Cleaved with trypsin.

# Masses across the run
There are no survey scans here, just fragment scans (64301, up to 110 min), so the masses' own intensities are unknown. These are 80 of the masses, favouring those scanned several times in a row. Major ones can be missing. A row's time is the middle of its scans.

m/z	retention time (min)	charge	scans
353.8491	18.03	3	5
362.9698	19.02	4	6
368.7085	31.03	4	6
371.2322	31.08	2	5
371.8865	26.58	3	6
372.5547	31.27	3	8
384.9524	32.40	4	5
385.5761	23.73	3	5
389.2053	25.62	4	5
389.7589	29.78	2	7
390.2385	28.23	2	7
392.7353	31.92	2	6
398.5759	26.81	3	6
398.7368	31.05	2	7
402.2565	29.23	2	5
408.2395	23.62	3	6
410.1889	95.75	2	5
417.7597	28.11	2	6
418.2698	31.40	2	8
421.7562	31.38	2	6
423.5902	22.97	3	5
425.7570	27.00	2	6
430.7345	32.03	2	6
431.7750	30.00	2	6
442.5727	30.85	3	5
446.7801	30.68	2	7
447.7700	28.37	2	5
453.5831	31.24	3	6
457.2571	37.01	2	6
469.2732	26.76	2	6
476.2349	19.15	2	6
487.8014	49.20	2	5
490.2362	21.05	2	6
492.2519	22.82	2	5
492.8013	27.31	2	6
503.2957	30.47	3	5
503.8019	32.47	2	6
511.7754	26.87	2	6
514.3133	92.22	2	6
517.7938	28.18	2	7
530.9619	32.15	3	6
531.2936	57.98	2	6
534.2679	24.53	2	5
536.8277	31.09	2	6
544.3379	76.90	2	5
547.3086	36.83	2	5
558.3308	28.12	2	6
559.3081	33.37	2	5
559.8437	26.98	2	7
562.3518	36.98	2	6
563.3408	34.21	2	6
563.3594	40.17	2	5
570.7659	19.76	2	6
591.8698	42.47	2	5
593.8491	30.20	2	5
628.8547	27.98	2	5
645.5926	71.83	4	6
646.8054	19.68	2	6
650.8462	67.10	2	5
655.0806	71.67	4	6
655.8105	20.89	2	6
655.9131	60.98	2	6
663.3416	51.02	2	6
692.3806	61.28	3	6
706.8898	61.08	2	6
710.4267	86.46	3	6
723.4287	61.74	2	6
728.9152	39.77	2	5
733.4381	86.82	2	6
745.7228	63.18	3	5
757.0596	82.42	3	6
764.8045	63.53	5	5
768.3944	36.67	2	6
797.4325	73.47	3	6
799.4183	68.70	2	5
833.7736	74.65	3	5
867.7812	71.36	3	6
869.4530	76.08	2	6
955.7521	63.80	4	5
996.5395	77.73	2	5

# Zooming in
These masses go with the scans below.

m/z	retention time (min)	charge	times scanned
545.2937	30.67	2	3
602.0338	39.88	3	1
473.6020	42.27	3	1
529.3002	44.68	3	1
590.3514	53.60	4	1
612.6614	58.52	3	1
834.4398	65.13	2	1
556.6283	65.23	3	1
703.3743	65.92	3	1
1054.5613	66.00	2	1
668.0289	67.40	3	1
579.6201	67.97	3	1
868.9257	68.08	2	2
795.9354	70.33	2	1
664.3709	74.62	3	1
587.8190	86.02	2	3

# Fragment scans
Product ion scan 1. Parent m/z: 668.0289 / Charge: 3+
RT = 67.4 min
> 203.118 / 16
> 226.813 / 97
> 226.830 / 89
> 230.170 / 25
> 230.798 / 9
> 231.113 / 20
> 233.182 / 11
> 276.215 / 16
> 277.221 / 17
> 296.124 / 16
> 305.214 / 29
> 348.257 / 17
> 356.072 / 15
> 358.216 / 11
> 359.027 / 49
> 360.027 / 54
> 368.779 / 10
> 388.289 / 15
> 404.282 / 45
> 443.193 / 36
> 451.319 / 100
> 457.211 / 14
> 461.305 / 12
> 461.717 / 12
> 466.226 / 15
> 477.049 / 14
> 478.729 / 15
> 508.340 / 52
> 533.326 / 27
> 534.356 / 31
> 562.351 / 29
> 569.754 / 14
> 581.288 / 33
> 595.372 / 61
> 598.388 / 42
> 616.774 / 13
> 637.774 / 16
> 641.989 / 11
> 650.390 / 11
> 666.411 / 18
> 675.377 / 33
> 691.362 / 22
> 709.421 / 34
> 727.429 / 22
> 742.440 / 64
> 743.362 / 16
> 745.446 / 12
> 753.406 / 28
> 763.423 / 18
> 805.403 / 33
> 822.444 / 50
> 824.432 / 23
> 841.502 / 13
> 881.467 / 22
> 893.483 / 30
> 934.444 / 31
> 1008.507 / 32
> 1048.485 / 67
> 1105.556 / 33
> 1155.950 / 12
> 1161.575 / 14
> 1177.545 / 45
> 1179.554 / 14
Assignments: 451.32 [y1 +K[+304.2071]], 508.34 [y2 +G], 595.37 [y3 +S], 742.44 [y4 +F], 841.50 [y5 +V], 404.28 [b1 +[+304.2071]-V], 461.31 [b2 +G], 691.36 [b4 +N[+0.9840]D], 805.40 [b5 +N], 934.44 [b6 +E], 1048.49 [b7 +N], 1161.58 [b8 +L], 305.21 [intact tag]
Assignment: [+304.2071]-VGN[+0.9840]DNENLVFSGK[+304.2071], probability 0.85; else [+304.2071]-VGNDN[+0.9840]ENLVFSGK[+304.2071], probability 0.10
Too few site-determining ions to place the modification firmly.

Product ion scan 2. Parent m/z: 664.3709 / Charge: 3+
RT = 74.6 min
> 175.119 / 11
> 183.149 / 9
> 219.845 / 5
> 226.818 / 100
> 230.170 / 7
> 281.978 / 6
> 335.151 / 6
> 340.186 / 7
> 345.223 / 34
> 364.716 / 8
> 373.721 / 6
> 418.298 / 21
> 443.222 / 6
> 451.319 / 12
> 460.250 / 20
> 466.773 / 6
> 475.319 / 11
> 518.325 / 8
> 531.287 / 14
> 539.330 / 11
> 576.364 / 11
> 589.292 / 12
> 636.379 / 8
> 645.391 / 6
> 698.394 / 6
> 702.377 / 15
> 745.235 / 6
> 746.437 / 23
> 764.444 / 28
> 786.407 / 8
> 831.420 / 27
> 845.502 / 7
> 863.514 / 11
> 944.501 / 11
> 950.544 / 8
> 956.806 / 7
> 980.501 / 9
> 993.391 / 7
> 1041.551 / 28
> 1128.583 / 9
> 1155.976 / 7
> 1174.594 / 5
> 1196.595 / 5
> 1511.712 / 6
Assignments: 175.12 [y1 +R], 345.22 [y3 +AV], 460.25 [y4 +N[+0.9840]], 589.29 [y5 +E], 702.38 [y6 +L], 831.42 [y7 +E], 944.50 [y8 +I], 1041.55 [y9 +P], 1128.58 [y10 +S], 418.30 [b1 +[+304.2071]-L], 475.32 [b2 +G], 576.36 [b3 +T], 764.44 [b5 +ST], 863.51 [b6 +V], 950.54 [b7 +S], 443.22 [y4-NH3], 645.39 [b4-H2O], 746.44 [b5-H2O], 845.50 [b6-H2O], 340.19 [PIE internal]
Assignment: [+304.2071]-LGTSTVSPIELEN[+0.9840]AVR, probability 0.99

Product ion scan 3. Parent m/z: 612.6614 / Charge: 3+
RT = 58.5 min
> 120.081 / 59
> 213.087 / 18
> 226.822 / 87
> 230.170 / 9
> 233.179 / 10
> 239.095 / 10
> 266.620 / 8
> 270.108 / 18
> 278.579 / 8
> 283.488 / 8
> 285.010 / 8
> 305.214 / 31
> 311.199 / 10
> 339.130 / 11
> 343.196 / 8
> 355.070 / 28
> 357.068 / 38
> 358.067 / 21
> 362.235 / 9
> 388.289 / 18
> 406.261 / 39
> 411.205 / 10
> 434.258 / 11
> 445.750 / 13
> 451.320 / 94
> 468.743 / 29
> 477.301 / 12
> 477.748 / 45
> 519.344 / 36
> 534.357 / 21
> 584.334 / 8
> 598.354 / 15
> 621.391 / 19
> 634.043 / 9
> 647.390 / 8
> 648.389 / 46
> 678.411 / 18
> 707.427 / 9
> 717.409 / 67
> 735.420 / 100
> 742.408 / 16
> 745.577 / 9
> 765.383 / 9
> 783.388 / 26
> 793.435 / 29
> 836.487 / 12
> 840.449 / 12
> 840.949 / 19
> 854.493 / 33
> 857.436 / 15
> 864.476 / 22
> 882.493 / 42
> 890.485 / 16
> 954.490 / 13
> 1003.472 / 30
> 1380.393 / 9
Assignments: 451.32 [y1 +K[+304.2071]], 598.35 [y2 +M[+15.9949]], 343.20 [y3(2+) +S], 742.41 [y4 +G], 857.44 [y5 +D], 954.49 [y6 +P], 477.75 [y6(2+)], 406.26 [b1 +[+304.2071]-T], 519.34 [b2 +I], 648.39 [b3 +E], 735.42 [b4 +S], 882.49 [b5 +F], 534.36 [y2-CH4SO], 621.39 [y3-CH4SO], 311.20 [y3-CH4SO(2+)], 678.41 [y4-CH4SO], 793.44 [y5-CH4SO], 890.49 [y6-CH4SO], 445.75 [y6-CH4SO(2+)], 468.74 [y6-H2O(2+)], 717.41 [b4-H2O], 864.48 [b5-H2O], 707.43 [a4], 854.49 [a5], 213.09 [PD internal], 270.11 [PDG internal], 120.08 [Imm-F], 305.21 [intact tag]
Assignment: [+304.2071]-TIESFPDGSM[+15.9949]K[+304.2071], probability 0.99

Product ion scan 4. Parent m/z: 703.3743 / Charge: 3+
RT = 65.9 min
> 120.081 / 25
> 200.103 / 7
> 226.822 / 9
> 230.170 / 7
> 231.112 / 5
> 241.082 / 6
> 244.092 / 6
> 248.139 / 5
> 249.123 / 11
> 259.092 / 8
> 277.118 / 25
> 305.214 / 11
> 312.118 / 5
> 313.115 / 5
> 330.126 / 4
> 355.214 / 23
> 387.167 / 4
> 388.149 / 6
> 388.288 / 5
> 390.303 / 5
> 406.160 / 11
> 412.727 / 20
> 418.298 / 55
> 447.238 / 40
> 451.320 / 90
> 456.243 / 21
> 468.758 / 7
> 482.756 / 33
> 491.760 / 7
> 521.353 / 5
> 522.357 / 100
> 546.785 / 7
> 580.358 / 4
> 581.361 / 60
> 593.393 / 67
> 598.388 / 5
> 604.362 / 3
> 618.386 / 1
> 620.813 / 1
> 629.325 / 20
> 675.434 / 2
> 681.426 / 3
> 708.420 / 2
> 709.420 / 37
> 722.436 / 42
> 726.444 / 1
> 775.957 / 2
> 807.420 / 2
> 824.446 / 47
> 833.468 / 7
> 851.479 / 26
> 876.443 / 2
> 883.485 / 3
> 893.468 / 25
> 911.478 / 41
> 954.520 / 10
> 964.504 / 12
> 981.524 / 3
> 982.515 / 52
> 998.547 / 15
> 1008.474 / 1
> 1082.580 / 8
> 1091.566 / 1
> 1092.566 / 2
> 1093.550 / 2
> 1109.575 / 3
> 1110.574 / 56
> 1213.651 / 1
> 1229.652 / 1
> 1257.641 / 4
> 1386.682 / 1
Assignments: 451.32 [y1 +K[+304.2071]], 522.36 [y2 +A], 593.39 [y3 +A], 722.44 [y4 +E], 851.48 [y5 +E], 998.55 [y6 +F], 418.30 [b1 +[+304.2071]-L], 581.36 [b2 +Y], 709.42 [b3 +Q], 824.45 [b4 +D], 911.48 [b5 +S], 982.52 [b6 +A], 1110.57 [b7 +Q], 1257.64 [b8 +F], 1386.68 [b9 +E], 833.47 [y5-H2O], 981.52 [y6-NH3], 1109.58 [y7-NH3], 807.42 [b4-NH3], 893.47 [b5-H2O], 964.50 [b6-H2O], 1092.57 [b7-H2O], 1093.55 [b7-NH3], 390.30 [a1], 681.43 [a3], 883.49 [a5], 954.52 [a6], 1082.58 [a7], 1229.65 [a8], 200.10 [AQ internal], 241.08 [EE-H2O internal], 244.09 [QD internal], 249.12 [FE-CO internal], 259.09 [EE internal], 277.12 [FE internal], 388.15 [FEE-H2O internal], 406.16 [FEE internal], 120.08 [Imm-F], 305.21 [intact tag]
Assignment: [+304.2071]-LYQDSAQFEEAAK[+304.2071], probability 0.99

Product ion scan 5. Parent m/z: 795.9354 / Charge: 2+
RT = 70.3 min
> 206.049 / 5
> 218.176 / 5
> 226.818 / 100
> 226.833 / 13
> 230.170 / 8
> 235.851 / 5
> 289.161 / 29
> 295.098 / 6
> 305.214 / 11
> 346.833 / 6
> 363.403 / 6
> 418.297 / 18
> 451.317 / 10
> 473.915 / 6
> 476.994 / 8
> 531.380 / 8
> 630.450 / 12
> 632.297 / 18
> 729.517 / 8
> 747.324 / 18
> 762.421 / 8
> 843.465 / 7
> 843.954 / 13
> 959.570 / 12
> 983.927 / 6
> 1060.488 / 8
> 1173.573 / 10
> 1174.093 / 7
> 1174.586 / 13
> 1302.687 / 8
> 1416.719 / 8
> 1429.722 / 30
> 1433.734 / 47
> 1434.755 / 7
Assignments: 289.16 [y2 +NR], 632.30 [y5 +VED], 747.32 [y6 +D], 1060.49 [y9 +VVD], 1173.57 [y10 +L], 418.30 [b1 +[+304.2071]-I], 531.38 [b2 +L], 630.45 [b3 +V], 729.52 [b4 +V], 959.57 [b6 +DD], 305.21 [intact tag], 1174.59 [y10 isotope]
Assignment: [+304.2071]-ILVVDDVEDNR, probability 0.99

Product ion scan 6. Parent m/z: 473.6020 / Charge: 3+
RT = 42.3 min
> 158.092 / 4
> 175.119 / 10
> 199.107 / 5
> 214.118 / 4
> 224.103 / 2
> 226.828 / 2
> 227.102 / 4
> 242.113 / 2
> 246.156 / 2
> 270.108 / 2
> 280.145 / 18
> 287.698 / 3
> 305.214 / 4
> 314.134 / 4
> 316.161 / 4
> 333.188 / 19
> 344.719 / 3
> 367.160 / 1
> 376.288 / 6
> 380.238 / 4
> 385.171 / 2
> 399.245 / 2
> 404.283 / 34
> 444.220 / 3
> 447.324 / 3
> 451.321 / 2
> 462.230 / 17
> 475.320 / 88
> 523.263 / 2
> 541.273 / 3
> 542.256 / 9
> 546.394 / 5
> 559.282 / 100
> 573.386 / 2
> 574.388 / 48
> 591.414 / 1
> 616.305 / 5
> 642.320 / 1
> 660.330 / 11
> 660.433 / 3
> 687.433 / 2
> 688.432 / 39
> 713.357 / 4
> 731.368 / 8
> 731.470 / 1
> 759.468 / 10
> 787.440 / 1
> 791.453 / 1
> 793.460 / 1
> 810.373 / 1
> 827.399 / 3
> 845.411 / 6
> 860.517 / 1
Assignments: 175.12 [y1 +R], 246.16 [y2 +A], 333.19 [y3 +S], 462.23 [y4 +E], 559.28 [y5 +P], 280.15 [y5(2+)], 660.33 [y6 +T], 731.37 [y7 +A], 845.41 [y8 +N], 404.28 [b1 +[+304.2071]-V], 475.32 [b2 +A], 574.39 [b3 +V], 688.43 [b4 +N], 759.47 [b5 +A], 860.52 [b6 +T], 158.09 [y1-NH3], 316.16 [y3-NH3], 444.22 [y4-H2O], 541.27 [y5-H2O], 542.26 [y5-NH3], 642.32 [y6-H2O], 713.36 [y7-H2O], 827.40 [y8-H2O], 376.29 [a1], 447.32 [a2], 546.39 [a3], 660.43 [a4], 731.47 [a5], 199.11 [TP internal], 214.12 [VN internal], 227.10 [PE internal], 314.13 [PES internal], 385.17 [PESA internal], 305.21 [intact tag]
Assignment: [+304.2071]-VAVNATPESAR, probability 0.99

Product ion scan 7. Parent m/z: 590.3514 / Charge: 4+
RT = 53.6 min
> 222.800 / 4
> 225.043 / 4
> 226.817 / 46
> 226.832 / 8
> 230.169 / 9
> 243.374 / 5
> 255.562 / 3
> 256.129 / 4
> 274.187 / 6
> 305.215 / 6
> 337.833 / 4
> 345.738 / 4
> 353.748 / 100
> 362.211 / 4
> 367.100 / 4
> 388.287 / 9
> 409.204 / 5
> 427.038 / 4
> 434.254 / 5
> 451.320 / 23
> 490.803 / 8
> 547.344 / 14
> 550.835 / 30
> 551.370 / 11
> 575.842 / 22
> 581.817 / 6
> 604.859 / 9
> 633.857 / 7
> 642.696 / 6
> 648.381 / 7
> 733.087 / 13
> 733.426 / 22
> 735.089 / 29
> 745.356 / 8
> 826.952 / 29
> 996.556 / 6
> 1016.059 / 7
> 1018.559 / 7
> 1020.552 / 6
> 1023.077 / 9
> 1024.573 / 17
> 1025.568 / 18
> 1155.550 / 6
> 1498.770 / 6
Assignments: 451.32 [y1 +K[+304.2071]], 353.75 [y3(2+) +VR], 575.84 [y7(2+)], 490.80 [b3(2+) +[+304.2071]-NEK[+304.2071]], 547.34 [b4(2+) +L], 604.86 [b5(2+) +N[+0.9840]], 648.38 [b6(2+) +S], 826.95 [b9(2+) +LED], 305.22 [intact tag]
Assignment: [+304.2071]-NEK[+304.2071]LN[+0.9840]SLEDVRK[+304.2071], probability 0.98

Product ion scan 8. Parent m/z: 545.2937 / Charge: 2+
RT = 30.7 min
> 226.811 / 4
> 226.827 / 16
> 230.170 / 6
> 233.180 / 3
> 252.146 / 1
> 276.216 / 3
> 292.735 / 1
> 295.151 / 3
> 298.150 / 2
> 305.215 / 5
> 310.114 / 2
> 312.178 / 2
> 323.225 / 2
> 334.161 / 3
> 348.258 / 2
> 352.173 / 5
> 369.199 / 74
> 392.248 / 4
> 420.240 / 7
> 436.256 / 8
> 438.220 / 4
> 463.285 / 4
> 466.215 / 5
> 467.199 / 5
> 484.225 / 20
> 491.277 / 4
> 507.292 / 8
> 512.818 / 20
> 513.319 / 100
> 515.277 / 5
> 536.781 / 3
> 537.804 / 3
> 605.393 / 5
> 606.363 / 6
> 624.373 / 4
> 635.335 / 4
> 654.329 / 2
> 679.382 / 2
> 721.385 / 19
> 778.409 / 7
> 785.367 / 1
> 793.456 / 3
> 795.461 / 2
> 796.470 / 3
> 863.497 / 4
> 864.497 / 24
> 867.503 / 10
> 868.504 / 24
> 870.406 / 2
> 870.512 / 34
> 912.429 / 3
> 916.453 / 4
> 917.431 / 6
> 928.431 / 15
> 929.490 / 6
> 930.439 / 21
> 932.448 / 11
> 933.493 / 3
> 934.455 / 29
Assignments: 312.18 [y2 +HR], 369.20 [y3 +G], 484.23 [y4 +N[+0.9840]], 654.33 [y6 +AV], 436.26 [b1 +[+304.2071]-M], 507.29 [b2 +A], 606.36 [b3 +V], 721.39 [b4 +N[+0.9840]], 778.41 [b5 +G], 295.15 [y2-NH3], 352.17 [y3-NH3], 466.22 [y4-H2O], 467.20 [y4-NH3], 536.78 [precursor-NH3(2+)], 310.11 [N[+0.9840]GH internal], 305.22 [intact tag]
Assignment: [+304.2071]-MAVN[+0.9840]GHR, probability 0.98

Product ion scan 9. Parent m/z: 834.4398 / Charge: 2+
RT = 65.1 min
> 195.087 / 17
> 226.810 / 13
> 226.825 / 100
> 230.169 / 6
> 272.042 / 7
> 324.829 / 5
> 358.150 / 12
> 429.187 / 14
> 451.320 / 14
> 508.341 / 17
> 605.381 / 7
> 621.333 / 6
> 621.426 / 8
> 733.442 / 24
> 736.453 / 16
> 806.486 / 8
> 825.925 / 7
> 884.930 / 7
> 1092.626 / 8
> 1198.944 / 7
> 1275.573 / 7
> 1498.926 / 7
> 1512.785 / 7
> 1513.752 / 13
Assignments: 451.32 [y1 +K[+304.2071]], 508.34 [y2 +G], 621.43 [y3 +L], 736.45 [y4 +D], 1092.63 [y7 +NEL], 195.09 [b2 +HG], 358.15 [b3 +Y], 429.19 [b4 +A], 1512.79 [y11-H2O], 825.93 [precursor-NH3(2+)]
Assignment: HGYAFNELDLGK[+304.2071], probability 0.99

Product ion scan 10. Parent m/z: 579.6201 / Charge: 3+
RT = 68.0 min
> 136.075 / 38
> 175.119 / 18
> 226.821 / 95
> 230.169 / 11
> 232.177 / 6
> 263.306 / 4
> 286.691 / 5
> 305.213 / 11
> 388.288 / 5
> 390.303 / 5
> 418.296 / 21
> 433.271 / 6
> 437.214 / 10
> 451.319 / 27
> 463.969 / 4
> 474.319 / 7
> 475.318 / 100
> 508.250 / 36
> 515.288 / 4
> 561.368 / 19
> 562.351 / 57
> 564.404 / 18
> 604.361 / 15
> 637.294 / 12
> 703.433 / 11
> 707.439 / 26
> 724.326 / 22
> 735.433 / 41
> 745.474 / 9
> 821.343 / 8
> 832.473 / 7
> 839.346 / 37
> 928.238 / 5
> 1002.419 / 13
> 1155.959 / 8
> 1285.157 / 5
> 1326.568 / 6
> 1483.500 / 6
Assignments: 175.12 [y1 +R], 437.21 [y3 +FD], 508.25 [y4 +A], 637.29 [y5 +E], 724.33 [y6 +S], 839.35 [y7 +D], 1002.42 [y8 +Y], 418.30 [b1 +[+304.2071]-L], 475.32 [b2 +G], 735.43 [b4 +PY], 821.34 [y7-H2O], 390.30 [a1], 707.44 [a4], 136.08 [Imm-Y], 305.21 [intact tag]
Assignment: [+304.2071]-LGPYYDSEAFDR, probability 0.99

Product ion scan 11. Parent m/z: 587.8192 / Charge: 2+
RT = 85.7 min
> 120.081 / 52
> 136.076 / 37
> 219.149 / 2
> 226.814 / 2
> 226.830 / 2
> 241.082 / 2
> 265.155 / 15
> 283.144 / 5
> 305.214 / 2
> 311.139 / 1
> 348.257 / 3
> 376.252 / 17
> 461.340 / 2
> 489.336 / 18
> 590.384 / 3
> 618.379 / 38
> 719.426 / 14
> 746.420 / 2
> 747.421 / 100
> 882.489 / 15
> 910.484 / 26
Assignments: 265.16 [y2 +FV], 376.25 [b1 +[+304.2071]-A], 489.34 [b2 +L], 618.38 [b3 +E], 747.42 [b4 +E], 910.48 [b5 +Y], 348.26 [a1], 461.34 [a2], 590.38 [a3], 719.43 [a4], 882.49 [a5], 283.14 [YF-CO internal], 311.14 [YF internal], 120.08 [Imm-F], 136.08 [Imm-Y], 305.21 [intact tag]
Assignment: [+304.2071]-ALEEYFV, probability 0.95

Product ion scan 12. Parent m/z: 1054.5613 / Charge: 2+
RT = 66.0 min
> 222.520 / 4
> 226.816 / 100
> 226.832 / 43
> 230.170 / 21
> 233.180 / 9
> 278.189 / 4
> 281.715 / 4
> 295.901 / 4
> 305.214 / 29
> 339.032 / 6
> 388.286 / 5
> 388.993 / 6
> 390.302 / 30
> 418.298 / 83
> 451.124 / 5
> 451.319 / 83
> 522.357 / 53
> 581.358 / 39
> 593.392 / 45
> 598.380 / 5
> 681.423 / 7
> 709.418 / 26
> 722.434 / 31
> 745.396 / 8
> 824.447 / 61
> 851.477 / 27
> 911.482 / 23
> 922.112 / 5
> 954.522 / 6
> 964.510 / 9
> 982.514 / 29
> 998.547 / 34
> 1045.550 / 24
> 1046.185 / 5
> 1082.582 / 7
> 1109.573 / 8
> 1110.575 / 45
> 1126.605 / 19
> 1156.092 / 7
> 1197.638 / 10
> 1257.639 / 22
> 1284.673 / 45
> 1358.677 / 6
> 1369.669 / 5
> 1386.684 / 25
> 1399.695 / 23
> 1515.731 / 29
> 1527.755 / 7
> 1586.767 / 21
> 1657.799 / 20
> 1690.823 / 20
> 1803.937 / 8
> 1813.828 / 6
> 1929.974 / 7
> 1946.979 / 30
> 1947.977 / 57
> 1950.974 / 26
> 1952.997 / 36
The same neutral mass as scan 4, at another charge and at about the same time. The peaks in common include scan 4's b8, b9, y1, y2, y3, y4, y5 and y6.
Assignments: 451.32 [y1 +K[+304.2071]], 522.36 [y2 +A], 593.39 [y3 +A], 722.43 [y4 +E], 851.48 [y5 +E], 998.55 [y6 +F], 1126.61 [y7 +Q], 1197.64 [y8 +A], 1284.67 [y9 +S], 1399.70 [y10 +D], 1527.76 [y11 +Q], 1690.82 [y12 +Y], 418.30 [b1 +[+304.2071]-L], 581.36 [b2 +Y], 709.42 [b3 +Q], 824.45 [b4 +D], 911.48 [b5 +S], 982.51 [b6 +A], 1110.58 [b7 +Q], 1257.64 [b8 +F], 1386.68 [b9 +E], 1515.73 [b10 +E], 1586.77 [b11 +A], 1657.80 [b12 +A], 1109.57 [y7-NH3], 964.51 [b6-H2O], 1369.67 [b9-NH3], 390.30 [a1], 681.42 [a3], 954.52 [a6], 1082.58 [a7], 1045.55 [precursor-H2O(2+)], 305.21 [intact tag]
Assignment: [+304.2071]-LYQDSAQFEEAAK[+304.2071], probability 0.99

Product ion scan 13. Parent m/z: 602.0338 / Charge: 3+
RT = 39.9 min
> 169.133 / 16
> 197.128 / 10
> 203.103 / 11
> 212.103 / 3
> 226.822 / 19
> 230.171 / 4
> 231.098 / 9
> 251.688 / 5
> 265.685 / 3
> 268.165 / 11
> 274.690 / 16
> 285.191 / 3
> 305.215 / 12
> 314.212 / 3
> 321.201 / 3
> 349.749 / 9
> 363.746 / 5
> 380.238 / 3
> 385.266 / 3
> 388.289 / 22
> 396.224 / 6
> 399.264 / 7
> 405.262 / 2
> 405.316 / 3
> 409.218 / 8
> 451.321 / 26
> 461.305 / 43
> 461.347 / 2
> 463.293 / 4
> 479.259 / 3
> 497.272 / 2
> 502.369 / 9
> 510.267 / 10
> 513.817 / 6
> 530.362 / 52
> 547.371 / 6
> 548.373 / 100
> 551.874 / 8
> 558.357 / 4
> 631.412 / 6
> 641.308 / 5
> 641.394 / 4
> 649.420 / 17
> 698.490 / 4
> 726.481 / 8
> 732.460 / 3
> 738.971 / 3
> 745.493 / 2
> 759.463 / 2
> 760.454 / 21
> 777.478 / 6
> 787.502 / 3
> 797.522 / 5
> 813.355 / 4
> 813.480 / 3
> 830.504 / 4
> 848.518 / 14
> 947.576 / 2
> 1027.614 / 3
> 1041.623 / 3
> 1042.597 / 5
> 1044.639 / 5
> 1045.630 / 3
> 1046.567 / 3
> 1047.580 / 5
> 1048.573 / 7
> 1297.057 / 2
Assignments: 451.32 [y1 +K[+304.2071]], 548.37 [y2 +P], 274.69 [y2(2+)], 649.42 [y3 +T], 777.48 [y4 +Q], 848.52 [y5 +A], 1044.64 [y7 +PV], 738.97 [y8(2+) +K[+304.2071]], 787.50 [y9(2+) +P], 231.10 [b2 +TE], 760.45 [b4 +PK[+304.2071]], 1027.61 [b7 +PVA], 530.36 [y2-H2O], 631.41 [y3-H2O], 759.46 [y4-H2O], 380.24 [y4-H2O(2+)], 830.50 [y5-H2O], 513.82 [y7-H2O(2+)], 203.10 [a2], 732.46 [a4], 169.13 [PV-CO internal], 197.13 [PV internal], 268.17 [PVA internal], 396.22 [PVAQ internal], 497.27 [PVAQT internal], 726.48 [PK[+304.2071]PV internal], 797.52 [PK[+304.2071]PVA internal], 305.22 [intact tag]
Assignment: TEPK[+304.2071]PVAQTPK[+304.2071], probability 0.99

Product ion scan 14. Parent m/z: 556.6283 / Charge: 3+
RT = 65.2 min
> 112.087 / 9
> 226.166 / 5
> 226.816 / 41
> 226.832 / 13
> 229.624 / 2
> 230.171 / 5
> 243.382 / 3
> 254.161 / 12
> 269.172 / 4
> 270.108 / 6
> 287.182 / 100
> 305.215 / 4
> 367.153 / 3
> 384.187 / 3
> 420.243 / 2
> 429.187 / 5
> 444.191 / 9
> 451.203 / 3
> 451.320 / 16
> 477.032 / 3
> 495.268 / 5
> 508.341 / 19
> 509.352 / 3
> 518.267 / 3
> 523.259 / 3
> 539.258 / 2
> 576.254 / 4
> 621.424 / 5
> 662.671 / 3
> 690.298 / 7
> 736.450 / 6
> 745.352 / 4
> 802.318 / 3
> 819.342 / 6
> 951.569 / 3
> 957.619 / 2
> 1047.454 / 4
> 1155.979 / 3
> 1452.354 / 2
Same neutral mass as scan 9, at another charge and at about the same time. The peaks in common include scan 9's b4, y1, y2, y3 and y4.
Assignments: 451.32 [y1 +K[+304.2071]], 226.17 [y1(2+)], 508.34 [y2 +G], 621.42 [y3 +L], 736.45 [y4 +D], 429.19 [b4], 576.25 [b5 +F], 690.30 [b6 +N], 819.34 [b7 +E], 1047.45 [b9 +LD], 802.32 [b7-NH3], 305.22 [intact tag]
Assignment: HGYAFNELDLGK[+304.2071], probability 0.99

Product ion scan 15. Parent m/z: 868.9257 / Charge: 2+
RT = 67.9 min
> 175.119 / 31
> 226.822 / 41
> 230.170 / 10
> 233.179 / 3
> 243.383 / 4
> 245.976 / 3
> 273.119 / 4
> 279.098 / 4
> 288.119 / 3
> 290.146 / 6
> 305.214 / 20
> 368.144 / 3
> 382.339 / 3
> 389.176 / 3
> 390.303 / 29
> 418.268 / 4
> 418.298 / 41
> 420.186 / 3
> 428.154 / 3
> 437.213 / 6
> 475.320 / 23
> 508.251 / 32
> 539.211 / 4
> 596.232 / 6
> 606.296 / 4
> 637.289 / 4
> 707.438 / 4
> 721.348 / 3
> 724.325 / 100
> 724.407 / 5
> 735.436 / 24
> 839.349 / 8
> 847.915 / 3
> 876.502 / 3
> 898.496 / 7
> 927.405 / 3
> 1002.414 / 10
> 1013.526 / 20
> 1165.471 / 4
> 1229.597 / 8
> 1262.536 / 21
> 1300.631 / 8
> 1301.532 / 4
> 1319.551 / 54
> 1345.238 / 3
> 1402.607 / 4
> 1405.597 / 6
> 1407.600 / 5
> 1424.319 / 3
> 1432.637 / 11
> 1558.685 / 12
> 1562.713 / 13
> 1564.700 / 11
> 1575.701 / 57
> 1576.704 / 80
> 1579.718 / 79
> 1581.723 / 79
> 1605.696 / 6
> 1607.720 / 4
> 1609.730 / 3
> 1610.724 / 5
Same neutral mass as scan 10, in a different charge state and at about the same time. The peaks in common include that scan's b4, y1, y3, y4, y5, y6, y7 and y8.
Assignments: 175.12 [y1 +R], 290.15 [y2 +D], 437.21 [y3 +F], 508.25 [y4 +A], 637.29 [y5 +E], 724.33 [y6 +S], 839.35 [y7 +D], 1002.41 [y8 +Y], 1165.47 [y9 +Y], 1262.54 [y10 +P], 1319.55 [y11 +G], 418.30 [b1 +[+304.2071]-L], 475.32 [b2 +G], 735.44 [b4 +PY], 898.50 [b5 +Y], 1013.53 [b6 +D], 1229.60 [b8 +SE], 1300.63 [b9 +A], 1562.71 [b11 +FD], 273.12 [y2-NH3], 1301.53 [y11-H2O], 390.30 [a1], 707.44 [a4], 279.10 [YD internal], 288.12 [SEA internal], 539.21 [PYYD internal], 305.21 [intact tag]
Assignment: [+304.2071]-LGPYYDSEAFDR, probability 0.99

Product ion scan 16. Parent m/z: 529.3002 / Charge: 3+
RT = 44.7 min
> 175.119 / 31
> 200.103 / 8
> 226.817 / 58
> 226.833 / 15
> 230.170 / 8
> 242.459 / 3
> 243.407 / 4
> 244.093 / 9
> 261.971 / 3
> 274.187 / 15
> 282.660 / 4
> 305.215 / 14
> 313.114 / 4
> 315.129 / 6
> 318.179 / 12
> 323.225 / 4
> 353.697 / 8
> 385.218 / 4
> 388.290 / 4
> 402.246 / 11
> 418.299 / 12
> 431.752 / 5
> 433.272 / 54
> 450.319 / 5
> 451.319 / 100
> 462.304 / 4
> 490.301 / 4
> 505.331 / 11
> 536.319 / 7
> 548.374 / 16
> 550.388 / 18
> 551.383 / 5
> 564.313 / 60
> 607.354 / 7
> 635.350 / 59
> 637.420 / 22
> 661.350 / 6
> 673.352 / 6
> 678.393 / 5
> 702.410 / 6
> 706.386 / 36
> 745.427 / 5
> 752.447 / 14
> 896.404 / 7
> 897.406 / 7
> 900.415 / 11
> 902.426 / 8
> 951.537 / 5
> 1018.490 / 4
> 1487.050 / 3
Assignments: 451.32 [y1 +K[+304.2071]], 550.39 [y2 +V], 637.42 [y3 +S], 752.45 [y4 +D], 951.54 [y6 +AQ], 433.27 [b1 +[+304.2071]-Q], 564.31 [b2 +M], 635.35 [b3 +A], 706.39 [b4 +A], 431.75 [y5-H2O(2+)], 1018.49 [b7-H2O], 536.32 [a2], 607.35 [a3], 678.39 [a4], 200.10 [AQ internal], 244.09 [QD internal], 315.13 [AQD internal], 305.22 [intact tag]
Assignment: [+304.2071]-QMAAQDSVK[+304.2071], probability 0.99

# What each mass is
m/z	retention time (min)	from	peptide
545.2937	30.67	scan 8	[+304.2071]-MAVN[+0.9840]GHR
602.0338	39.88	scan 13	TEPK[+304.2071]PVAQTPK[+304.2071]
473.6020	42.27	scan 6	[+304.2071]-VAVNATPESAR
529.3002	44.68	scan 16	[+304.2071]-QMAAQDSVK[+304.2071]
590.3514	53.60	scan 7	[+304.2071]-NEK[+304.2071]LN[+0.9840]SLEDVRK[+304.2071]
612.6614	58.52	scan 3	[+304.2071]-TIESFPDGSM[+15.9949]K[+304.2071]
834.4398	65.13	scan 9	HGYAFNELDLGK[+304.2071]
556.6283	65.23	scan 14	HGYAFNELDLGK[+304.2071]
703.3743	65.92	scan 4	[+304.2071]-LYQDSAQFEEAAK[+304.2071]
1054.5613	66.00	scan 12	[+304.2071]-LYQDSAQFEEAAK[+304.2071]
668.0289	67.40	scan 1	[+304.2071]-VGN[+0.9840]DNENLVFSGK[+304.2071] (site uncertain)
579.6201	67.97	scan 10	[+304.2071]-LGPYYDSEAFDR
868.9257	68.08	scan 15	[+304.2071]-LGPYYDSEAFDR
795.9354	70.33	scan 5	[+304.2071]-ILVVDDVEDNR
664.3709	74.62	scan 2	[+304.2071]-LGTSTVSPIELEN[+0.9840]AVR
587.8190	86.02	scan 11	[+304.2071]-ALEEYFV